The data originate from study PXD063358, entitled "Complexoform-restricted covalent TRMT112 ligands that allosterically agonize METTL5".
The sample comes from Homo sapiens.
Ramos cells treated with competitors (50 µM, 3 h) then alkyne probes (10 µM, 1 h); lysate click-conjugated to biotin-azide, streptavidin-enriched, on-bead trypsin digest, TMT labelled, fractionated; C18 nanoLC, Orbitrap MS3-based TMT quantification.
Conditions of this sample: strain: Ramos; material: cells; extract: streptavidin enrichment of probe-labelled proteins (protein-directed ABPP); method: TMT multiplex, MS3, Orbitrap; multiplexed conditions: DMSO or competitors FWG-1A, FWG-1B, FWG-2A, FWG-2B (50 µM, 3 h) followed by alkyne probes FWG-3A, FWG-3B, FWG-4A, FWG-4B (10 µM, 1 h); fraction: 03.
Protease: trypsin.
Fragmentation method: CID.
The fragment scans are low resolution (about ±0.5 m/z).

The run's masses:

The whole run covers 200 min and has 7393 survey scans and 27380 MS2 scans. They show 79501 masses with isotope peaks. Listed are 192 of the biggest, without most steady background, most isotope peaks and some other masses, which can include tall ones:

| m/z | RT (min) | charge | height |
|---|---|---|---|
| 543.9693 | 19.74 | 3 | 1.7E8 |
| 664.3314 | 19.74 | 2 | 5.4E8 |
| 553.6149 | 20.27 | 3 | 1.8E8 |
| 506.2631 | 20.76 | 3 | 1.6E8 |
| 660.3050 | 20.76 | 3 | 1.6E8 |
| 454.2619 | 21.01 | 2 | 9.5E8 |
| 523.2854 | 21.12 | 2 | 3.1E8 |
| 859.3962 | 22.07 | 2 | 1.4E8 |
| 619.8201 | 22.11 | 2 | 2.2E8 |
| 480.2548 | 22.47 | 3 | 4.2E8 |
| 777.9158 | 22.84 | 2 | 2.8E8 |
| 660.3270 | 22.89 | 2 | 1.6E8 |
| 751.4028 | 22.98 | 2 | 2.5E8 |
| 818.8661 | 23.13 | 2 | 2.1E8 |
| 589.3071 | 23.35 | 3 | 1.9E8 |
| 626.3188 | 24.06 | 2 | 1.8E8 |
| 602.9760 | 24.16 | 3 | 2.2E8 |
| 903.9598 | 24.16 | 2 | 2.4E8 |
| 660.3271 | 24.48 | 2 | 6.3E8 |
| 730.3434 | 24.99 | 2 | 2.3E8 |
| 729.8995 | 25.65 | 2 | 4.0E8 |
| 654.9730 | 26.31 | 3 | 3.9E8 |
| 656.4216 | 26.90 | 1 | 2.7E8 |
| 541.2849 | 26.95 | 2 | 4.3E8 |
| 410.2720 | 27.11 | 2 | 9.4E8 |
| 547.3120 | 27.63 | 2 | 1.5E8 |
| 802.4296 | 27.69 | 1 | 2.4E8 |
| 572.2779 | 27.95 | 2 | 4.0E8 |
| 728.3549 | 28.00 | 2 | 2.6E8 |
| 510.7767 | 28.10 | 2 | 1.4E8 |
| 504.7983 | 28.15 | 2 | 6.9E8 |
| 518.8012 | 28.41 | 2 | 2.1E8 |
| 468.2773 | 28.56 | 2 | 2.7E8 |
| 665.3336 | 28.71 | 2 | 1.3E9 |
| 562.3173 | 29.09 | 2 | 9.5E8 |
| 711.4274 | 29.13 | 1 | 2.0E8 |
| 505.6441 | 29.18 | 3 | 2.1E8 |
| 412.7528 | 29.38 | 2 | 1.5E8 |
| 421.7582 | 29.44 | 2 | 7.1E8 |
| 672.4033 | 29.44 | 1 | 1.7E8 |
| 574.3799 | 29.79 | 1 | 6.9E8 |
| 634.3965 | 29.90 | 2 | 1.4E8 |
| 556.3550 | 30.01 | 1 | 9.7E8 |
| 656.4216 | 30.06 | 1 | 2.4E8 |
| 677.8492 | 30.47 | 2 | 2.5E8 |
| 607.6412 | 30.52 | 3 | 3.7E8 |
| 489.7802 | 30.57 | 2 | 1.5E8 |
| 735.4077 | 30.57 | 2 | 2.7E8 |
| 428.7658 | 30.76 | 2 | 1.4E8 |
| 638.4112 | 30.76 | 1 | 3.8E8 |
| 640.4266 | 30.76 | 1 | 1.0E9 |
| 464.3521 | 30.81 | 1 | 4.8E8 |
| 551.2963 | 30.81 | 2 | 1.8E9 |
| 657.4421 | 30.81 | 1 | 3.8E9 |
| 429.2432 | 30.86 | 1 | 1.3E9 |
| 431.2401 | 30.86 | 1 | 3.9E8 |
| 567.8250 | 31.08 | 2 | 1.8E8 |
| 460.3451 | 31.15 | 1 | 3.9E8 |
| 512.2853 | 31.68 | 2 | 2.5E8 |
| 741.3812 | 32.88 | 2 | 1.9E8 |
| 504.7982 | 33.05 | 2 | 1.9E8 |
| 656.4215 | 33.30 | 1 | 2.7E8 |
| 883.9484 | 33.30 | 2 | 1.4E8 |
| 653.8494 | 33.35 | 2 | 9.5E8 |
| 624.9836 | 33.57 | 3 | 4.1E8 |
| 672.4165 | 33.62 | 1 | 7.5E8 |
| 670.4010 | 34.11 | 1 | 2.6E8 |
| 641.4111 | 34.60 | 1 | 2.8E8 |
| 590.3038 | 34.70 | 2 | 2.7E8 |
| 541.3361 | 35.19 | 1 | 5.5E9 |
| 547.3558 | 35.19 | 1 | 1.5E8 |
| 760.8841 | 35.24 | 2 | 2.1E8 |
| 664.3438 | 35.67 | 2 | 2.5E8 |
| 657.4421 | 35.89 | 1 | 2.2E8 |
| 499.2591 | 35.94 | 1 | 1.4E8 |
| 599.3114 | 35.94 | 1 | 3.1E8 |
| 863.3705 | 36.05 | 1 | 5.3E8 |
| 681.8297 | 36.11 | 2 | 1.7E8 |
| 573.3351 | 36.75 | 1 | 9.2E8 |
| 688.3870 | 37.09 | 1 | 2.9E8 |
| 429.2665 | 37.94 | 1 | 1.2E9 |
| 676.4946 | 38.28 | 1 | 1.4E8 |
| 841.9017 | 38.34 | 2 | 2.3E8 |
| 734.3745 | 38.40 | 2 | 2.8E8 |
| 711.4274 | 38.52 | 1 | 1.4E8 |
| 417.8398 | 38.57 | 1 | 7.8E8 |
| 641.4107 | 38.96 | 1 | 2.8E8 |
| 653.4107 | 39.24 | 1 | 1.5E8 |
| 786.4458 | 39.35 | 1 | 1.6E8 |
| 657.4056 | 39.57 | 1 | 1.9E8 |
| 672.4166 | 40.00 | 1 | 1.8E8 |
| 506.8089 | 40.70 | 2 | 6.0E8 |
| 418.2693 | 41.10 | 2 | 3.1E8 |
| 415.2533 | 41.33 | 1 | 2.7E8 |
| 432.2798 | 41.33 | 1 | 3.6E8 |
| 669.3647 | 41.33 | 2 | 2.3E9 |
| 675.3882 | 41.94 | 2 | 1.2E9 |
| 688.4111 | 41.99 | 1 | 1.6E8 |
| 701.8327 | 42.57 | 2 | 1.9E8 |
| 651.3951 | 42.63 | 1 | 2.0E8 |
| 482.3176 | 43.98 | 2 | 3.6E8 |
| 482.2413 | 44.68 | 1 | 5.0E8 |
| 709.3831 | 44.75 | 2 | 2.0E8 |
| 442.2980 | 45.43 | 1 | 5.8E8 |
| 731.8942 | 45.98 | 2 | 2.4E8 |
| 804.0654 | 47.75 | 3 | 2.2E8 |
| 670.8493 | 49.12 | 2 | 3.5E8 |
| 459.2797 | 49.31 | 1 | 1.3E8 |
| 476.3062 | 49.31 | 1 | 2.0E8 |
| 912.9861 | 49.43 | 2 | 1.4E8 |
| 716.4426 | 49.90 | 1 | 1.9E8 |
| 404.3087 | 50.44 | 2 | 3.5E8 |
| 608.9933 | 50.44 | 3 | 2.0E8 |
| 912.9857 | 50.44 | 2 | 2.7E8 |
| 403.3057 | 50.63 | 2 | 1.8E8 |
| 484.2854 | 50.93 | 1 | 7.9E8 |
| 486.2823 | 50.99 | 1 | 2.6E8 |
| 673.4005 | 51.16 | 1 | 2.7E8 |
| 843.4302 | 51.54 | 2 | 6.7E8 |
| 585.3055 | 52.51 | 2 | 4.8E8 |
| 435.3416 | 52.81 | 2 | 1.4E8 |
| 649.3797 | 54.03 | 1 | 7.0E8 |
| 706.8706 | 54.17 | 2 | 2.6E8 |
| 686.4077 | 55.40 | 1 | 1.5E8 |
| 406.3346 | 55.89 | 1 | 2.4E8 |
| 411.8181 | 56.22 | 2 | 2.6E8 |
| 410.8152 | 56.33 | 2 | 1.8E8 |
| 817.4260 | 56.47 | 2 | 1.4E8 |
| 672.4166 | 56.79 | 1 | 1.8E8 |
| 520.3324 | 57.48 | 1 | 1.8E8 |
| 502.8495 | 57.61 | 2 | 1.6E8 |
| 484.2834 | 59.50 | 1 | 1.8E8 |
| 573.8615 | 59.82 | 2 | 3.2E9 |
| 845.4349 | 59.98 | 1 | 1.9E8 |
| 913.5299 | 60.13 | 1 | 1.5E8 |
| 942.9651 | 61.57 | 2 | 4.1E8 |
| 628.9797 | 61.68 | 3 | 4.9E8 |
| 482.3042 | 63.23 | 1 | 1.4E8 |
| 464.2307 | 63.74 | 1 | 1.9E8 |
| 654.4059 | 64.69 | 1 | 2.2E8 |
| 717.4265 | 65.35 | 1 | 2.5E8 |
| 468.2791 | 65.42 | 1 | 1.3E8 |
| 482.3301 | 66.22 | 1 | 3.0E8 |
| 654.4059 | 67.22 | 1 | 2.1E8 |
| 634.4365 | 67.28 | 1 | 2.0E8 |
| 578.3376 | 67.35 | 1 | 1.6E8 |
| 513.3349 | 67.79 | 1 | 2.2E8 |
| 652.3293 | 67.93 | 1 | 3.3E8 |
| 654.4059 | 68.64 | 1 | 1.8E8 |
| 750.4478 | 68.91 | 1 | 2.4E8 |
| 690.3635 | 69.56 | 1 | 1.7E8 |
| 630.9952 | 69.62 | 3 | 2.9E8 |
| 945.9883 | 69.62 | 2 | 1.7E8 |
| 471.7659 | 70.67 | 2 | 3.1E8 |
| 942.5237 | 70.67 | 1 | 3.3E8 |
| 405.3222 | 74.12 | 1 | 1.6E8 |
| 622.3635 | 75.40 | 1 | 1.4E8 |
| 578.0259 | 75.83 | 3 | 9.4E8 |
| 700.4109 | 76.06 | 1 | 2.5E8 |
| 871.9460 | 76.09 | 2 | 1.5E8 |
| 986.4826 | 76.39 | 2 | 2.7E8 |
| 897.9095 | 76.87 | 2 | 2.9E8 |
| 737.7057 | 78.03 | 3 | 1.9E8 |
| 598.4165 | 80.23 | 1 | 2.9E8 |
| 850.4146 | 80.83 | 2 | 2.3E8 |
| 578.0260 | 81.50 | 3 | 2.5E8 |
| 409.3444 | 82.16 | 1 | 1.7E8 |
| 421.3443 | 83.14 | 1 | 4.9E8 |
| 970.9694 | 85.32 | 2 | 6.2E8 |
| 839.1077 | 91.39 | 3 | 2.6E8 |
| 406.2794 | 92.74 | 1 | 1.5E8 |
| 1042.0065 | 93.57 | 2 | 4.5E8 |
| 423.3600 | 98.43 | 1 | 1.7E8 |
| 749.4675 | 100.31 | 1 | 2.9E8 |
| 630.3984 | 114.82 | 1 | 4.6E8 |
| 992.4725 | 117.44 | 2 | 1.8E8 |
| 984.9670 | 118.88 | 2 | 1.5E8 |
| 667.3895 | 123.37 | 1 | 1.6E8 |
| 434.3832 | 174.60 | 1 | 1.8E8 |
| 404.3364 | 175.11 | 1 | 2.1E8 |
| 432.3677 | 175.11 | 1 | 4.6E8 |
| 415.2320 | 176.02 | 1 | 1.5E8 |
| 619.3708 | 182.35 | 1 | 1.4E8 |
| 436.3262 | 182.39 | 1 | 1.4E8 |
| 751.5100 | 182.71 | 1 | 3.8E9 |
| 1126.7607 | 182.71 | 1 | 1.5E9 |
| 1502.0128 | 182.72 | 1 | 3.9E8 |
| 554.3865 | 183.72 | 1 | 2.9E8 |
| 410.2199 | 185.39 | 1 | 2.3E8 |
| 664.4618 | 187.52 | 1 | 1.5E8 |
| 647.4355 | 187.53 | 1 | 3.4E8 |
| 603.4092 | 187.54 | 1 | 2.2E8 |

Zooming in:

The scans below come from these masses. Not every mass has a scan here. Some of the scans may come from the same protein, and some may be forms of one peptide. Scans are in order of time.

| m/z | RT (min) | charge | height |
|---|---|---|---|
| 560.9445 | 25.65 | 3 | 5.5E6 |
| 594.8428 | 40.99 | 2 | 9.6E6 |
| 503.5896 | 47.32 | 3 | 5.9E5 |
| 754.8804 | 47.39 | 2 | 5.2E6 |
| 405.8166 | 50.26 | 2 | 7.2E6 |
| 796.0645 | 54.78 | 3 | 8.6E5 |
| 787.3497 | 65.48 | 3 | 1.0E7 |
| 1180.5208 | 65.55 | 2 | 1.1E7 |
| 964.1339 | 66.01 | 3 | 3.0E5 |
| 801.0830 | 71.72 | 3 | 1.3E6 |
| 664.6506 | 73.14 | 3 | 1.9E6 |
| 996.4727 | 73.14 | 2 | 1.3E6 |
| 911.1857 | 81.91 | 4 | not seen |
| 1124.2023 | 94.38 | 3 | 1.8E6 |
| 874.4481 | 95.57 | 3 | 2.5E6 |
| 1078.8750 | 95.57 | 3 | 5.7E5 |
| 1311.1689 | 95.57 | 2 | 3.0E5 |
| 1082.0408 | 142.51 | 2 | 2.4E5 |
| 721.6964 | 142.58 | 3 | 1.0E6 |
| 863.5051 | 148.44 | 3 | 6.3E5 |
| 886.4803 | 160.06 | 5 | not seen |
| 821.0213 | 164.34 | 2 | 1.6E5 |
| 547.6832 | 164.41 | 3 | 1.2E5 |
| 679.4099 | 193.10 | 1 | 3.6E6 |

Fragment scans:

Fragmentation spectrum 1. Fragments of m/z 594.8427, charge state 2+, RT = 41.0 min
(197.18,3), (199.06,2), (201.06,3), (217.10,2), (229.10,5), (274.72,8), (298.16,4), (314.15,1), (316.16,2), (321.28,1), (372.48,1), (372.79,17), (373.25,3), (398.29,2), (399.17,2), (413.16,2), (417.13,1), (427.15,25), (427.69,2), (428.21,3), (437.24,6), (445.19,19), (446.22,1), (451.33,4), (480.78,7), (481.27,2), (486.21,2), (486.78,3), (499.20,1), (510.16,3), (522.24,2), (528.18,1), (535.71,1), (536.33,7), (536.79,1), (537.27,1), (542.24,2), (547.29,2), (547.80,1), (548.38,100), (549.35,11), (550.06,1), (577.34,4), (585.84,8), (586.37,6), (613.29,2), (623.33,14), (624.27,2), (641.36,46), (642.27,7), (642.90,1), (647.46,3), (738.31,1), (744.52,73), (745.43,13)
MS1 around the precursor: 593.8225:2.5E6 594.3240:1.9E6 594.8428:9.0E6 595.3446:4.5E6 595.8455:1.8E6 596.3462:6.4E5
Peak assignments: y1 451.33, y2 548.38, y3 647.46, y4 744.52, y4(2+) 372.79, y5(2+) 437.24, y6(2+) 480.78, b2 229.10, b3 316.16, b4 445.19, b6 641.36, b3-18 298.16, b4-18 427.15, b6-18 623.33, a2 201.06, a6 613.29, precursor-18(2+) 585.84, b4 M+1 446.22, y2 M+1 549.35, b6-18 M+1 624.27, b6 M+1 642.27, y4 M+1 745.43
Shortlist:
* DLSEPVPK(tmtpro) - confident
Source protein: Transcription regulator protein BACH2 (BACH2, Q9BYV9)

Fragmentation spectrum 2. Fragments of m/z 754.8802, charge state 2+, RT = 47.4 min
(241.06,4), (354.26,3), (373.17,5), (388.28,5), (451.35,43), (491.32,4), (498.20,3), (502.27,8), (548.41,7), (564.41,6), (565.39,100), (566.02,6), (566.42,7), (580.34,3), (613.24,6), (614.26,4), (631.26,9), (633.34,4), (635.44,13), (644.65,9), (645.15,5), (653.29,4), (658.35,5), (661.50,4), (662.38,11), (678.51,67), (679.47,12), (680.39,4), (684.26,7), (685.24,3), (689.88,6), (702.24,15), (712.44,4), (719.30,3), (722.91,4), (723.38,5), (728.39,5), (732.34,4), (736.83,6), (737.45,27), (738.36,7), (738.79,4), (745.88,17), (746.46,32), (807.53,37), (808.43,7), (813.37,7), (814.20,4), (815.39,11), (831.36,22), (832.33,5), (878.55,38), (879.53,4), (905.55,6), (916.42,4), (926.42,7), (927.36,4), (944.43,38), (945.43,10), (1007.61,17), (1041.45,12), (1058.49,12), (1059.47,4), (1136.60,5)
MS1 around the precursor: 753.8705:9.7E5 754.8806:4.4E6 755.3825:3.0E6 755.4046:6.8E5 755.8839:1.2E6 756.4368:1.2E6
Peak assignments: y1 451.35, y2 565.39, y3 678.51, y4 807.53, y5 878.55, y6 1007.61, y7 1136.60, y8(2+) 633.34, b3 373.17, b4 502.27, b5 631.26, b6 702.24, b7 831.36, b8 944.43, b9 1058.49, y2-17 548.41, y3-17 661.50, b5-18 613.24, b6-18 684.26, b7-18 813.37, b8-18 926.42, b9-17 1041.45, a8 916.42, precursor-18(2+) 745.88, y3 M+1 679.47, b6-18 M+1 685.24, y4 M+1 808.43, b7-18 M+1 814.20, b7 M+1 832.33, y5 M+1 879.53, b8-18 M+1 927.36, b8 M+1 945.43, b9 M+1 1059.47
Shortlist:
* WGEEEAELNK(tmtpro) - confident
Source protein: Cysteine--tRNA ligase, cytoplasmic (CARS1, P49589)

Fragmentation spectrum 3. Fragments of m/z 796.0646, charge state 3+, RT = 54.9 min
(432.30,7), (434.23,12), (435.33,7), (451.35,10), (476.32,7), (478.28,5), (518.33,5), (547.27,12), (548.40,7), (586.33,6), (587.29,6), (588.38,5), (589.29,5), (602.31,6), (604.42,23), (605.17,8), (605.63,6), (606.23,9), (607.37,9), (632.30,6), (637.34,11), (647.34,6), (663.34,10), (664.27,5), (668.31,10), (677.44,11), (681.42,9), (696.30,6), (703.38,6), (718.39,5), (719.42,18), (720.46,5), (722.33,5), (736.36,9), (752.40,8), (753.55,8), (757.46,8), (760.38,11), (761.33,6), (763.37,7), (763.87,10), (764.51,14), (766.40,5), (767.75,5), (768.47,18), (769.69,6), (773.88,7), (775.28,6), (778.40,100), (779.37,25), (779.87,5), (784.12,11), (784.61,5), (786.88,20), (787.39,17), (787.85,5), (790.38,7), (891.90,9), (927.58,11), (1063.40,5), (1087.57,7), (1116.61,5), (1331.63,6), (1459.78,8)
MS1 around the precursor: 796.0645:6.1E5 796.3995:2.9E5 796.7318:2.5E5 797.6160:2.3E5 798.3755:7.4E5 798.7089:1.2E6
Peak assignments: y5 604.42, y6 719.42, y8 927.58, y11(3+) 434.23, b2 547.27, b4 757.46, b7 1087.57, b9 1331.63, b10 1459.78, b13(2+) 891.90, y6 M+1 720.46
Shortlist:
* (tmtpro)-LEPLSQDEDQHADLTQSR - confident
Source protein: Deoxyhypusine synthase (DHPS, P49366)

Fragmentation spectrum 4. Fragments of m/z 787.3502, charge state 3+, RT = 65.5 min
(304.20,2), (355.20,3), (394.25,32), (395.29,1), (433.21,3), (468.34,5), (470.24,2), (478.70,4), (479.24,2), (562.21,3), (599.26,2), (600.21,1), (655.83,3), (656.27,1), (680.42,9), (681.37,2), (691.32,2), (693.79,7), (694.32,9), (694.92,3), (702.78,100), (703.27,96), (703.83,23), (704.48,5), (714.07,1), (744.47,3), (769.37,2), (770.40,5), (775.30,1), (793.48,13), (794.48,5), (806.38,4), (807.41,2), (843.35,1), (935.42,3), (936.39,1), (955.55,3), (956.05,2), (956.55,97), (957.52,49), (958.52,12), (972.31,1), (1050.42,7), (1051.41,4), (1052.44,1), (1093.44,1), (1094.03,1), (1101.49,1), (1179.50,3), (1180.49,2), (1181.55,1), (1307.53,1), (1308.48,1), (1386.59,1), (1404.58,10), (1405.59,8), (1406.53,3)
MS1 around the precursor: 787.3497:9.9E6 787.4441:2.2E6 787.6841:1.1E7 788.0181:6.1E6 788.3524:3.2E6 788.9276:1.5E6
Peak assignments: y2 304.20, y3 433.21, y4 562.21, y5 691.32, y6 806.38, y7 935.42, y8 1050.42, y9 1179.50, y10 1307.53, y11 1404.58, y11(2+) 702.78, b1 468.34, b3 680.42, b4 793.48, b5 956.55, b8(2+) 655.83, y11-18(2+) 693.79, b13-18(2+) 955.55, b3 M+1 681.37, b4 M+1 794.48, y6 M+1 807.41, y7 M+1 936.39, b5 M+1 957.52, y8 M+1 1051.41, y9 M+1 1180.49, y10 M+1 1308.48, y11 M+1 1405.59
Shortlist:
* (tmtpro)-YPDLYPQEDEDEEEER - confident
Source protein: Mitochondrial intermembrane space import and assembly protein 40 (CHCHD4, Q8N4Q1)

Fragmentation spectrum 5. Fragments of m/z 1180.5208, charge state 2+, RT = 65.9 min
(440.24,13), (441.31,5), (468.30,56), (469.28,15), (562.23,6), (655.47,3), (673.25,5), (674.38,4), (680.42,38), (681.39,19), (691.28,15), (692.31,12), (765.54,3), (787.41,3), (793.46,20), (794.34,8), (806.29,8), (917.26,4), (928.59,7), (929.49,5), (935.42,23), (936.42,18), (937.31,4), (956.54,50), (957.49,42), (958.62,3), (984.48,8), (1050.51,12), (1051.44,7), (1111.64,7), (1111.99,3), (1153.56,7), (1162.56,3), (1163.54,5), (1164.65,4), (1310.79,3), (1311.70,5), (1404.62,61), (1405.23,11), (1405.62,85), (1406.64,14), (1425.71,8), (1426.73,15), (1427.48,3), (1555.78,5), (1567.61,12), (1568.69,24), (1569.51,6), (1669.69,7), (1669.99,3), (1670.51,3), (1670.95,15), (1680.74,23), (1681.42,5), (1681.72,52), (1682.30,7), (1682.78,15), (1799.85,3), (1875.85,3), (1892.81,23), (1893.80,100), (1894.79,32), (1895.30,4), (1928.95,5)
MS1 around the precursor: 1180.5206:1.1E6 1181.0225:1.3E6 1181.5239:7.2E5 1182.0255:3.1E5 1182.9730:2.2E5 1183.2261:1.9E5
Same neutral mass as scan 4, in a different charge state and at about the same time. The peaks in common include scan 4's b4, b5, y4, y5, y6, y7, y8 and y11.
Peak assignments: y4 562.23, y5 691.28, y6 806.29, y7 935.42, y8 1050.51, y11 1404.62, y12 1567.61, y13 1680.74, y15 1892.81, b1 468.30, b3 680.42, b4 793.46, b5 956.54, b8 1310.79, b9 1425.71, b11 1669.69, y5-18 673.25, y9-17 1162.56, y15-17 1875.85, b7-18 1163.54, a1 440.24, a4 765.54, a5 928.59, a7 1153.56, b1 M+1 469.28, b3 M+1 681.39, b4 M+1 794.34, y8 M+1 1051.44
Shortlist:
* (tmtpro)-YPDLYPQEDEDEEEER - confident
Source protein: Mitochondrial intermembrane space import and assembly protein 40 (CHCHD4, Q8N4Q1)

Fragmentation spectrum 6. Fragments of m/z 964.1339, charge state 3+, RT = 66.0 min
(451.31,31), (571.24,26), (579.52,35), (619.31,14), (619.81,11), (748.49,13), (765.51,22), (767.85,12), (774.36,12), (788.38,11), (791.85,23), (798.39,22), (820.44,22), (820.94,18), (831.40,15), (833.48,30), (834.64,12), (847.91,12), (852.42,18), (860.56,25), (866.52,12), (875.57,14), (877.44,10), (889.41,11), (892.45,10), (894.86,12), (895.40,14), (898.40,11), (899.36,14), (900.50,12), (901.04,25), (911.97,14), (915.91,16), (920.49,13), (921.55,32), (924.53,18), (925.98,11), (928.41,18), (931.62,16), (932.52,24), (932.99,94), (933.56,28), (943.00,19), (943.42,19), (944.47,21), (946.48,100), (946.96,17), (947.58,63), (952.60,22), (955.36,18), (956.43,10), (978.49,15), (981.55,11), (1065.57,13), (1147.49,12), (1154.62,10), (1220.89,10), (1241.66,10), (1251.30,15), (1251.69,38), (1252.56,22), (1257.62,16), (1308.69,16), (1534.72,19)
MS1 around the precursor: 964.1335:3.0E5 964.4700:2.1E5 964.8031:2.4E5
Peak assignments: y1 451.31, y2 579.52, y3 765.51, y4 852.42, y5 981.55, y7 1257.62, y10(2+) 791.85, y11(2+) 820.44, b3 619.31, b4 748.49, b5 877.44, b6 978.49, b7 1065.57, b9 1251.69, b10 1308.69, b12 1534.72, b12(2+) 767.85, b15(2+) 955.36, b15-18(2+) 946.48, b19(2+) or y19-18(2+) 1220.89, b9 M+1 1252.56
Shortlist:
* (tmtpro)-QSVEETSGEGPEVEM(ox)ESWQK(tmtpro) - confident
Source protein: Centrosomal protein of 85 kDa (CEP85, Q6P2H3)

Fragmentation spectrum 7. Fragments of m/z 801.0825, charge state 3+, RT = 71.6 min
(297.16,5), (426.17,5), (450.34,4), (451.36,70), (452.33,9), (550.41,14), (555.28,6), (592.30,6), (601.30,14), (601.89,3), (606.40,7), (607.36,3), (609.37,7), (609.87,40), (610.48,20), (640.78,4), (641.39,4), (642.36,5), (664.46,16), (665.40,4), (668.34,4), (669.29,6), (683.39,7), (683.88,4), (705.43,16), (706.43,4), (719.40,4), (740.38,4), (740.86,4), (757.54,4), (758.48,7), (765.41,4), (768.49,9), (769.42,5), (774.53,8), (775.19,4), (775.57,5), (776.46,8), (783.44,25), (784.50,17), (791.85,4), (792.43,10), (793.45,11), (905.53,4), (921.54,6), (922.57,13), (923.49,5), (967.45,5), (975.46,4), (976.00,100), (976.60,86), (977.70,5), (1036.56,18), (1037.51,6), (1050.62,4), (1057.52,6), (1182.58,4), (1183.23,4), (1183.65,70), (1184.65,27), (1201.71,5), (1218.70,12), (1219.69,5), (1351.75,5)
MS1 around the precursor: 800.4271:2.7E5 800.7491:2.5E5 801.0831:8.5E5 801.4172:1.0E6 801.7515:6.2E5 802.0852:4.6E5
Peak assignments: y1 451.36, y2 550.41, y3 664.46, y4 793.45, y5 922.57, y6 1050.62, y8 1218.70, y8(2+) 609.87, y9(2+) 683.39, b3 606.40, b4 705.43, b5 792.43, b6 921.54, b7 1036.56, b8 1183.65, b8(2+) 592.30, b10 1351.75, b11(2+) 740.38, b15(2+) 976.00, y4-17 776.46, y5-17 905.53, y8-17 1201.71, b5-18 774.53, y8-17(2+) or y8-18(2+) 601.30, y1 M+1 452.33, b3 M+1 607.36, y3 M+1 665.40, b4 M+1 706.43, y5 M+1 923.49, b7 M+1 1037.51, b8 M+1 1184.65, y8 M+1 1219.69
Shortlist:
* (tmtpro)-ATEVSEDFPAQEENVK(tmtpro) - confident
Source protein: Protein C-mannosyl-transferase DPY19L3 (DPY19L3, Q6ZPD9)

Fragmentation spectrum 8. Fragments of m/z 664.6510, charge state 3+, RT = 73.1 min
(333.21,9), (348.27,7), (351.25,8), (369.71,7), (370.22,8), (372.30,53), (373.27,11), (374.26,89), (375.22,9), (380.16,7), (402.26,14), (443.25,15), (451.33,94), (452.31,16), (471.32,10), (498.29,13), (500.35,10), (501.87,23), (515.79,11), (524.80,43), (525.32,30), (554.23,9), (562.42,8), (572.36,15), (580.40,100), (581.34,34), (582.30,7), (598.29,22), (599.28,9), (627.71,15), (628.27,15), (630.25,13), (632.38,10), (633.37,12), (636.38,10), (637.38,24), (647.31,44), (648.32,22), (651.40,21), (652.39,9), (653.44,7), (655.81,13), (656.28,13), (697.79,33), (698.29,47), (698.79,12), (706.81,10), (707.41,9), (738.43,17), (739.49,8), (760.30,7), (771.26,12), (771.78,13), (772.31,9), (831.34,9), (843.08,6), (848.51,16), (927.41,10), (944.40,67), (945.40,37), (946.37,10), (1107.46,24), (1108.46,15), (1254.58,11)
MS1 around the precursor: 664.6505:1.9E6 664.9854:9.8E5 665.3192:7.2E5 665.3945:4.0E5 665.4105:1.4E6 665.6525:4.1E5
Peak assignments: y1 451.33, y2 580.40, y3 651.40, y4 738.43, y4(2+) 369.71, y5(2+) 443.25, y6(2+) 524.80, b6 760.30, b7 831.34, b8 944.40, b9 1107.46, b9(2+) 554.23, b10 1254.58, b10(2+) 627.71, b12(2+) 706.81, b13(2+) 771.78, y3-18 633.37, y7-18(2+) 572.36, b12-18(2+) 697.79, y1 M+1 452.31, y3 M+1 652.39, y4 M+1 739.49, b8 M+1 945.40, b9 M+1 1108.46
Shortlist:
* NEEEEEAIYFSAEK(tmtpro) - confident
Source protein: Stromal interaction molecule 2 (STIM2, Q9P246)

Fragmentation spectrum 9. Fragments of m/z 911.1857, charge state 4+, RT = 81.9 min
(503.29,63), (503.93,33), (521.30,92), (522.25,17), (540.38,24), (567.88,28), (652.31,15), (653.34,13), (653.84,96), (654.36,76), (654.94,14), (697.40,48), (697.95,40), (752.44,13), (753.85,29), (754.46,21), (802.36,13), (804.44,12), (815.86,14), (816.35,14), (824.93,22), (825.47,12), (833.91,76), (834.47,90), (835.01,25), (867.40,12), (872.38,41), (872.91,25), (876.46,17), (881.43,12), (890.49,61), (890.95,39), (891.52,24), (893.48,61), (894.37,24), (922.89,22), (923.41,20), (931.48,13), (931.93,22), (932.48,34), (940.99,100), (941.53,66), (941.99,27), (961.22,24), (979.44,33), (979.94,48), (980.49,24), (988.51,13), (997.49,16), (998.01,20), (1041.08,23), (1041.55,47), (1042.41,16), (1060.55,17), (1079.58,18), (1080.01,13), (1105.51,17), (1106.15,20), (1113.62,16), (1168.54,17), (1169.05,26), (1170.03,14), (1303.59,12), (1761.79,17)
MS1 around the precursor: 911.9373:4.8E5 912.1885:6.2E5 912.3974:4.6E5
Peak assignments: y7(2+) 567.88, y9(2+) 653.84, y11(2+) 753.85, y12(2+) 833.91, y13(2+) 890.49, y14(2+) 940.99, y15(2+) 997.49, y16(2+) 1041.08, y17(2+) 1105.51, b2 521.30, b5 802.36, b6 931.48, b7 1060.55, b9 1303.59, b13 1761.79, b18(2+) 1168.54, b13-18(2+) 872.38, b14-18(2+) 922.89, b15-18(2+) 979.44, b2-18 or y6(2+) 503.29, b4-18 or y10(2+) 697.40, b13(2+) or y13-18(2+) 881.43, b14(2+) or y14-18(2+) 931.93, b2 M+1 522.25
Shortlist:
* (tmtpro)-SEPPSEENEEESITLC(cam)LSGDEPDAK(tmtpro)DR - confident
Source protein: Transcription regulator protein BACH2 (BACH2, Q9BYV9)

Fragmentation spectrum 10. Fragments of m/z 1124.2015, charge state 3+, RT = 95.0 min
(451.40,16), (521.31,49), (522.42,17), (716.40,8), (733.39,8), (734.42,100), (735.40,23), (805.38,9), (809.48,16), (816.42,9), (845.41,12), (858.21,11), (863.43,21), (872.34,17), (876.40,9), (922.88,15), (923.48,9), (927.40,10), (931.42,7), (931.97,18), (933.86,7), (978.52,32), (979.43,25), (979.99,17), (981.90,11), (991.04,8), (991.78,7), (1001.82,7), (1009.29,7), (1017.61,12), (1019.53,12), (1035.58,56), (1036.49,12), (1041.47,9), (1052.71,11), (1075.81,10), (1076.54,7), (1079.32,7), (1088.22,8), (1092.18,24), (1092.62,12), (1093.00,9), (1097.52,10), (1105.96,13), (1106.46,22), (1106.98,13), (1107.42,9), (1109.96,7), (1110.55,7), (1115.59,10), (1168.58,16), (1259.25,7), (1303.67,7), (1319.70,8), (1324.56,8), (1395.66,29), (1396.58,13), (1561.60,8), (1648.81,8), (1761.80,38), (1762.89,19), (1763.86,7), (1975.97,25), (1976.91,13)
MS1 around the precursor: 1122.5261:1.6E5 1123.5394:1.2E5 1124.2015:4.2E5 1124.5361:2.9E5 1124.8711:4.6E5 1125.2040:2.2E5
Relative to scan 9, the neutral mass is about 271.13 Da lighter. Shared peaks include that scan's b2, b6, b9, b13 and b18(2+). Shifted by that mass, divided by the ion's charge: that scan's y14(2+) to 805.38 (y12(2+) here).
Peak assignments: y1 451.40, y2 522.42, y4 734.42, y5 863.43, y6 978.52, y7 1035.58, y10 1395.66, y12(2+) 805.38, b2 521.31, b6 931.42, b9 1303.67, b11 1561.60, b12 1648.81, b13 1761.80, b14(2+) 931.97, b15 1975.97, b18(2+) 1168.58, y4-18 716.40, y5-18 845.41, y7-18 1017.61, b13-18(2+) 872.34, b14-18(2+) 922.88, y4 M+1 735.40, y7 M+1 1036.49, y10 M+1 1396.58, b13 M+1 1762.89, b15 M+1 1976.91
Shortlist:
* (tmtpro)-SEPPSEENEEESITLC(cam)LSGDEPDAK(tmtpro) - confident
Source protein: Transcription regulator protein BACH2 (BACH2, Q9BYV9)

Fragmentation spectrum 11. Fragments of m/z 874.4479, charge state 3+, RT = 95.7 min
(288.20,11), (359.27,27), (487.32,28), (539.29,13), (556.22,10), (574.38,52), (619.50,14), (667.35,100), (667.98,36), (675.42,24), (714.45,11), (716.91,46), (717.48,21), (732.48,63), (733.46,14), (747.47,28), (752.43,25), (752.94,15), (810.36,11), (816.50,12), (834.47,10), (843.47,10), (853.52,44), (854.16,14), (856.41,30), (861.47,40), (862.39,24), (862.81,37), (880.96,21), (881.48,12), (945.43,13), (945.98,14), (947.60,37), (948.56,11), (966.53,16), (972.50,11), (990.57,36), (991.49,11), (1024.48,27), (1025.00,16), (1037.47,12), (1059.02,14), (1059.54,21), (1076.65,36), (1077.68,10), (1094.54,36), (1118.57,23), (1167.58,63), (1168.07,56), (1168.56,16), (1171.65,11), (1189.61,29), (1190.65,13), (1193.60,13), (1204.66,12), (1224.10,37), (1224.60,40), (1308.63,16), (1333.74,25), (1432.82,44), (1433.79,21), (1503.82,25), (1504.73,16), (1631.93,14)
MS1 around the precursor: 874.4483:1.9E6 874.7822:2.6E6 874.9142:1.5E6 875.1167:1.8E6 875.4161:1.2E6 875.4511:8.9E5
Peak assignments: y2 288.20, y3 359.27, y4 487.32, y5 574.38, y6 675.42, y7 732.48, y8 861.47, y9 990.57, y10 1118.57, y11 1189.61, b3 619.50, b4 747.47, b5 834.47, b6 947.60, b7 1076.65, b8 1204.66, b9 1333.74, b9(2+) 667.35, b10 1432.82, b10(2+) 716.91, b11 1503.82, b11(2+) 752.43, b12 1631.93, b13(2+) 880.96, b14(2+) 945.43, b16(2+) 1024.48, b19(2+) 1167.58, b20(2+) 1224.60, y7-18 714.45, y8-18 843.47, y9-18 972.50, y11-18 1171.65, b17-18(2+) 1059.02, b5-18 or b12(2+) 816.50, y7 M+1 733.46, y8 M+1 862.39, b6 M+1 948.56, y9 M+1 991.49, b7 M+1 1077.68, y11 M+1 1190.65, b10 M+1 1433.79, b11 M+1 1504.73
Shortlist:
* (tmtpro)-SQVQSLEQEVAQEEGTSQALR - confident
Source protein: Centrosomal protein of 85 kDa (CEP85, Q6P2H3)

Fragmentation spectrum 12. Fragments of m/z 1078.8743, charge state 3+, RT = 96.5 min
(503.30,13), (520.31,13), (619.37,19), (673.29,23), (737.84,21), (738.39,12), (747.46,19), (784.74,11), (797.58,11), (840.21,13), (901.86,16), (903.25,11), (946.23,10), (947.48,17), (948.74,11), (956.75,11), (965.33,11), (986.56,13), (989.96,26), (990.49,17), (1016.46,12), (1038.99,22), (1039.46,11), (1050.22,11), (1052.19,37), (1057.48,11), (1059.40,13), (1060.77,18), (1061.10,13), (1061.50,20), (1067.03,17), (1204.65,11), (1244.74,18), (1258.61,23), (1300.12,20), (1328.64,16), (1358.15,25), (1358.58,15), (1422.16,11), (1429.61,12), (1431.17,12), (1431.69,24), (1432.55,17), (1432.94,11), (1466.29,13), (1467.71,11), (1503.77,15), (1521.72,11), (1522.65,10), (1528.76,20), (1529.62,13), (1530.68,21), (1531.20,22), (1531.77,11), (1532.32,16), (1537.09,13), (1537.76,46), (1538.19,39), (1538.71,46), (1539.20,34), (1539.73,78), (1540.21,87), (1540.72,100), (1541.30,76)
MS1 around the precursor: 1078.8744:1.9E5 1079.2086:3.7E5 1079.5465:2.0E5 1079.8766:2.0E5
Relative to scan 11, the neutral mass is about 613.28 Da heavier. Shared peaks include that scan's b3, b4, b6, b8 and b11. Moved by the same mass, divided by the ion's charge: scan 11's b20(2+) to 1531.20 (b25(2+) here).
Peak assignments: y4 503.30, y13(2+) 737.84, y16(2+) 901.86, y22(2+) 1244.74, y25(3+) 948.74, b2 520.31, b3 619.37, b4 747.46, b6 947.48, b8 1204.65, b11 1503.77, b23(2+) 1431.69, b25(2+) 1531.20, y12-17 1328.64, y25(2+) or b23-18(2+) 1422.16
Shortlist:
* (tmtpro)-SQVQSLEQEVAQEEGTSQALREEAQR - confident
Source protein: Centrosomal protein of 85 kDa (CEP85, Q6P2H3)

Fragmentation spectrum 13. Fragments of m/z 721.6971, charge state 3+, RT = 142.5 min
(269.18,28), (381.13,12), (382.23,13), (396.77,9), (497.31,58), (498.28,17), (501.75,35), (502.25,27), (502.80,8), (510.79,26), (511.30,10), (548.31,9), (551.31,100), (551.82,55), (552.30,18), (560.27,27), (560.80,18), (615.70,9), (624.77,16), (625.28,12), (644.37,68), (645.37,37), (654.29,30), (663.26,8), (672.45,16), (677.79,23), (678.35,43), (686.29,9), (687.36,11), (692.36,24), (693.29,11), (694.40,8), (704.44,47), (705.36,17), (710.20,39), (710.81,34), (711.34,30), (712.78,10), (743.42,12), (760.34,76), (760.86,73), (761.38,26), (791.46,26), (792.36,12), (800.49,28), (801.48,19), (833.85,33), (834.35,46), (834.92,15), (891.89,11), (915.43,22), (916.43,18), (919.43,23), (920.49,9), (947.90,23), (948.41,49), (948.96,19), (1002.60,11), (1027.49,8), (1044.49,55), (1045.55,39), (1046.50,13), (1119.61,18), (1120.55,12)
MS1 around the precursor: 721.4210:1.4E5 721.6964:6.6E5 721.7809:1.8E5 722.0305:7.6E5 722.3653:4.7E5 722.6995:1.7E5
Peak assignments: y2 269.18, y3 382.23, y4 497.31, y5 644.37, y6 743.42, y7 800.49, y8 915.43, y9 1044.49, b3 692.36, b4 791.46, b5 919.43, b7 1119.61, b8(2+) 624.77, b10(2+) 710.81, b11(2+) 760.34, b12(2+) 834.35, b14(2+) 948.41, y4 M+1 498.28, y5 M+1 645.37, b3 M+1 693.29, b4 M+1 792.36, y7 M+1 801.48, b5 M+1 920.49, y9 M+1 1045.55, b7 M+1 1120.55
Shortlist:
* (tmtpro)-EEEVQTVEDGVFDIHL - confident
Source protein: RAS guanyl-releasing protein 2 (RASGRP2, Q7LDG7)

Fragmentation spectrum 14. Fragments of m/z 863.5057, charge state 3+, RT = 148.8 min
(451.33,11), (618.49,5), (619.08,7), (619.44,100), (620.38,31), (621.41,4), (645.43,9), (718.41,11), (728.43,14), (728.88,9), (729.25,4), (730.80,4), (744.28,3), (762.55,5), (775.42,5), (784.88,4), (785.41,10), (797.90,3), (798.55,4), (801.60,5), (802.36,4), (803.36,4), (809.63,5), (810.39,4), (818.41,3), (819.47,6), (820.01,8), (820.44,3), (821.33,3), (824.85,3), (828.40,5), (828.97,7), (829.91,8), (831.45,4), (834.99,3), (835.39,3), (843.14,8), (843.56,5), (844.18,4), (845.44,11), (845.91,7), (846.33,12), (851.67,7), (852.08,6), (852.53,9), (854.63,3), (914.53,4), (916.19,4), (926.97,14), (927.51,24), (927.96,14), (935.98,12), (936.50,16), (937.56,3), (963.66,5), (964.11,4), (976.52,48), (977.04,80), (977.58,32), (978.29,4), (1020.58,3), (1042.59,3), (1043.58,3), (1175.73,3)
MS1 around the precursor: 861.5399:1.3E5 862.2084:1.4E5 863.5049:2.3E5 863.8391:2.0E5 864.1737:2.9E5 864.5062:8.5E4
Peak assignments: y1 451.33, y3 619.44, y4 718.41, y7 1020.58, b6 914.53, b7 1042.59, b10(2+) 728.43, b11(2+) 785.41, b14(2+) 936.50, b14-18(2+) 926.97, b15-18(2+) 976.52, y3 M+1 620.38
Shortlist:
* (tmtpro)-SPAQILQWQVLSNTVPAK(tmtpro) - fairly confident
Source protein: Kappa-casein (CSN3, P02668, Bos taurus), a common contaminant

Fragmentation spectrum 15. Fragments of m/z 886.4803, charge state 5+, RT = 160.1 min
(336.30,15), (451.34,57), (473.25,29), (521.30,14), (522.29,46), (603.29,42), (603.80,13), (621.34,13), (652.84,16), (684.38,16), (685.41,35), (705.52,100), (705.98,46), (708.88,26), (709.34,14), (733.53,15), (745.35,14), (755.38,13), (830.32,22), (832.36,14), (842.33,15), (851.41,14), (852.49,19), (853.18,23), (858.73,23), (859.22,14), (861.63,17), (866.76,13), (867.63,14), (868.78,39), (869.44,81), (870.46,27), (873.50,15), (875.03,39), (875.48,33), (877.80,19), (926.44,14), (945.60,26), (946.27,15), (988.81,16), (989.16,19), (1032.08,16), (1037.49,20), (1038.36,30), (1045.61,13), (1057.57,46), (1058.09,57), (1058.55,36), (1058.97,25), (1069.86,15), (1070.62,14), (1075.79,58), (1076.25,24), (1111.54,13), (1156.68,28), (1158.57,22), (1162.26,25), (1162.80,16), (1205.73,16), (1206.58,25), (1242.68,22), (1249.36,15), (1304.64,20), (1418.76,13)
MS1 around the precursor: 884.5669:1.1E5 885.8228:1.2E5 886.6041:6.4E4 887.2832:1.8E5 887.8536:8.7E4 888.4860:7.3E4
Peak assignments: y1 451.34, y2 522.29, y3 685.41, y5 945.60, y5(2+) 473.25, y7 1205.73, y7(2+) 603.29, y9(2+) 733.53, y17(2+) 1158.57, b12(2+) 1057.57, b17(2+) 1304.64, b19(2+) 1418.76
Shortlist:
* (tmtpro)-YPSYGLNYYQQK(tmtpro)PVALINNQFLPYPYYAK(tmtpro) - fairly confident
Source protein: Kappa-casein (CSN3, P02668, Bos taurus), a common contaminant

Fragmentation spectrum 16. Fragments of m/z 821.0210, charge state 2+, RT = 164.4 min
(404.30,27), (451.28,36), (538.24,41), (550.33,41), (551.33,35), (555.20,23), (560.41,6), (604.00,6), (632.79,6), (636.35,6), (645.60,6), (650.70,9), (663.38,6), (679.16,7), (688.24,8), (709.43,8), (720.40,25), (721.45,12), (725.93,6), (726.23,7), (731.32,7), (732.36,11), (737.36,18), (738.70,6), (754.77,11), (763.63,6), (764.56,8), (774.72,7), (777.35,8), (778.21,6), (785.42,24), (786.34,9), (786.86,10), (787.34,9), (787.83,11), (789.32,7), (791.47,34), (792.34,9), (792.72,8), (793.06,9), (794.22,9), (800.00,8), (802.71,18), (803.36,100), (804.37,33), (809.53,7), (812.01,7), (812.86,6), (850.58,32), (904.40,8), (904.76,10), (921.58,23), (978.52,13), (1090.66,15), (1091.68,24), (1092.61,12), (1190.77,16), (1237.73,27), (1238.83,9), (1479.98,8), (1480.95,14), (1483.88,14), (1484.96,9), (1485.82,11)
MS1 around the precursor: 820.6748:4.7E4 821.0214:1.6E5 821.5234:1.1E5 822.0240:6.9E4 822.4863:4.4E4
Peak assignments: y1 451.28, y2 550.33, y3 663.38, y4 720.40, y5 791.47, y7 1090.66, y8 1237.73, b1 404.30, b3 737.36, b4 850.58, b5 921.58, b6 978.52, b7 1091.68, b8 1190.77, a3 709.43, precursor-18(2+) 812.01, y4 M+1 721.45, y5 M+1 792.34, b7 M+1 1092.61, y8 M+1 1238.83
Shortlist:
* (tmtpro)-VFWIAGIVK(tmtpro) - confident
Source protein: MBT domain-containing protein 1 (MBTD1, Q05BQ5)

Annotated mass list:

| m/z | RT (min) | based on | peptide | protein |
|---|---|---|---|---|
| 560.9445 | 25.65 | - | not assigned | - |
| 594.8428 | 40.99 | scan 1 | DLSEPVPK(tmtpro) | BACH2 |
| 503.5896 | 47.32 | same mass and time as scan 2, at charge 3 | WGEEEAELNK(tmtpro) | CARS1 |
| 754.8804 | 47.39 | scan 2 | WGEEEAELNK(tmtpro) | CARS1 |
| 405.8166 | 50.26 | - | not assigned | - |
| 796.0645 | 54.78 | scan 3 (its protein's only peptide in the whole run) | (tmtpro)-LEPLSQDEDQHADLTQSR | DHPS (rests on one peptide) |
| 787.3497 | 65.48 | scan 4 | (tmtpro)-YPDLYPQEDEDEEEER | CHCHD4 |
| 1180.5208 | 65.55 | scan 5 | (tmtpro)-YPDLYPQEDEDEEEER | CHCHD4 |
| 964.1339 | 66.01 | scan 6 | (tmtpro)-QSVEETSGEGPEVEM(ox)ESWQK(tmtpro) | CEP85 |
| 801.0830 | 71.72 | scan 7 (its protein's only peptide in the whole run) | (tmtpro)-ATEVSEDFPAQEENVK(tmtpro) | DPY19L3 (rests on one peptide) |
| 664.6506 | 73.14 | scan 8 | NEEEEEAIYFSAEK(tmtpro) | STIM2 |
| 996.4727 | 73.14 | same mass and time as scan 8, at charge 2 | NEEEEEAIYFSAEK(tmtpro) | STIM2 |
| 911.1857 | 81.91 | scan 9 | (tmtpro)-SEPPSEENEEESITLC(cam)LSGDEPDAK(tmtpro)DR | BACH2 |
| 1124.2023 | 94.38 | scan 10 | (tmtpro)-SEPPSEENEEESITLC(cam)LSGDEPDAK(tmtpro) | BACH2 |
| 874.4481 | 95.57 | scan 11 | (tmtpro)-SQVQSLEQEVAQEEGTSQALR | CEP85 |
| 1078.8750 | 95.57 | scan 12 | (tmtpro)-SQVQSLEQEVAQEEGTSQALREEAQR | CEP85 |
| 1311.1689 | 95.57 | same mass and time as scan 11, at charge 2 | (tmtpro)-SQVQSLEQEVAQEEGTSQALR | CEP85 |
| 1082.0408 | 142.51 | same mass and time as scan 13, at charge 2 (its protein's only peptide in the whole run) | (tmtpro)-EEEVQTVEDGVFDIHL | RASGRP2 (rests on one peptide) |
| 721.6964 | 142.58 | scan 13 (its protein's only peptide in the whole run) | (tmtpro)-EEEVQTVEDGVFDIHL | RASGRP2 (rests on one peptide) |
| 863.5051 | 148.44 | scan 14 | (tmtpro)-SPAQILQWQVLSNTVPAK(tmtpro) | CSN3 of Bos taurus, a contaminant |
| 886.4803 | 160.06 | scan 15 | (tmtpro)-YPSYGLNYYQQK(tmtpro)PVALINNQFLPYPYYAK(tmtpro) | CSN3 of Bos taurus, a contaminant |
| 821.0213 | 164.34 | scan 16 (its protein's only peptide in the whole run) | (tmtpro)-VFWIAGIVK(tmtpro) | MBTD1 (rests on one peptide) |
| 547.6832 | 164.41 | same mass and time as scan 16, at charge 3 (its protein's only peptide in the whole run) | (tmtpro)-VFWIAGIVK(tmtpro) | MBTD1 (rests on one peptide) |
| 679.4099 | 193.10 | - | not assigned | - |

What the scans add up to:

- Scans 1, 9 and 10: 3 peptides of Transcription regulator protein BACH2 (BACH2, Q9BYV9). These scans cover residues 277-303 and 457-464 of its 841 residues.
- Scans 6, 11 and 12: 3 peptides of Centrosomal protein of 85 kDa (CEP85, Q6P2H3). These scans cover residues 555-574 and 595-620 of its 762 residues.
- Scans 14 and 15: 2 peptides of Kappa-casein (CSN3, P02668, Bos taurus), a common contaminant. These scans cover residues 56-84 and 90-107 of its 190 residues.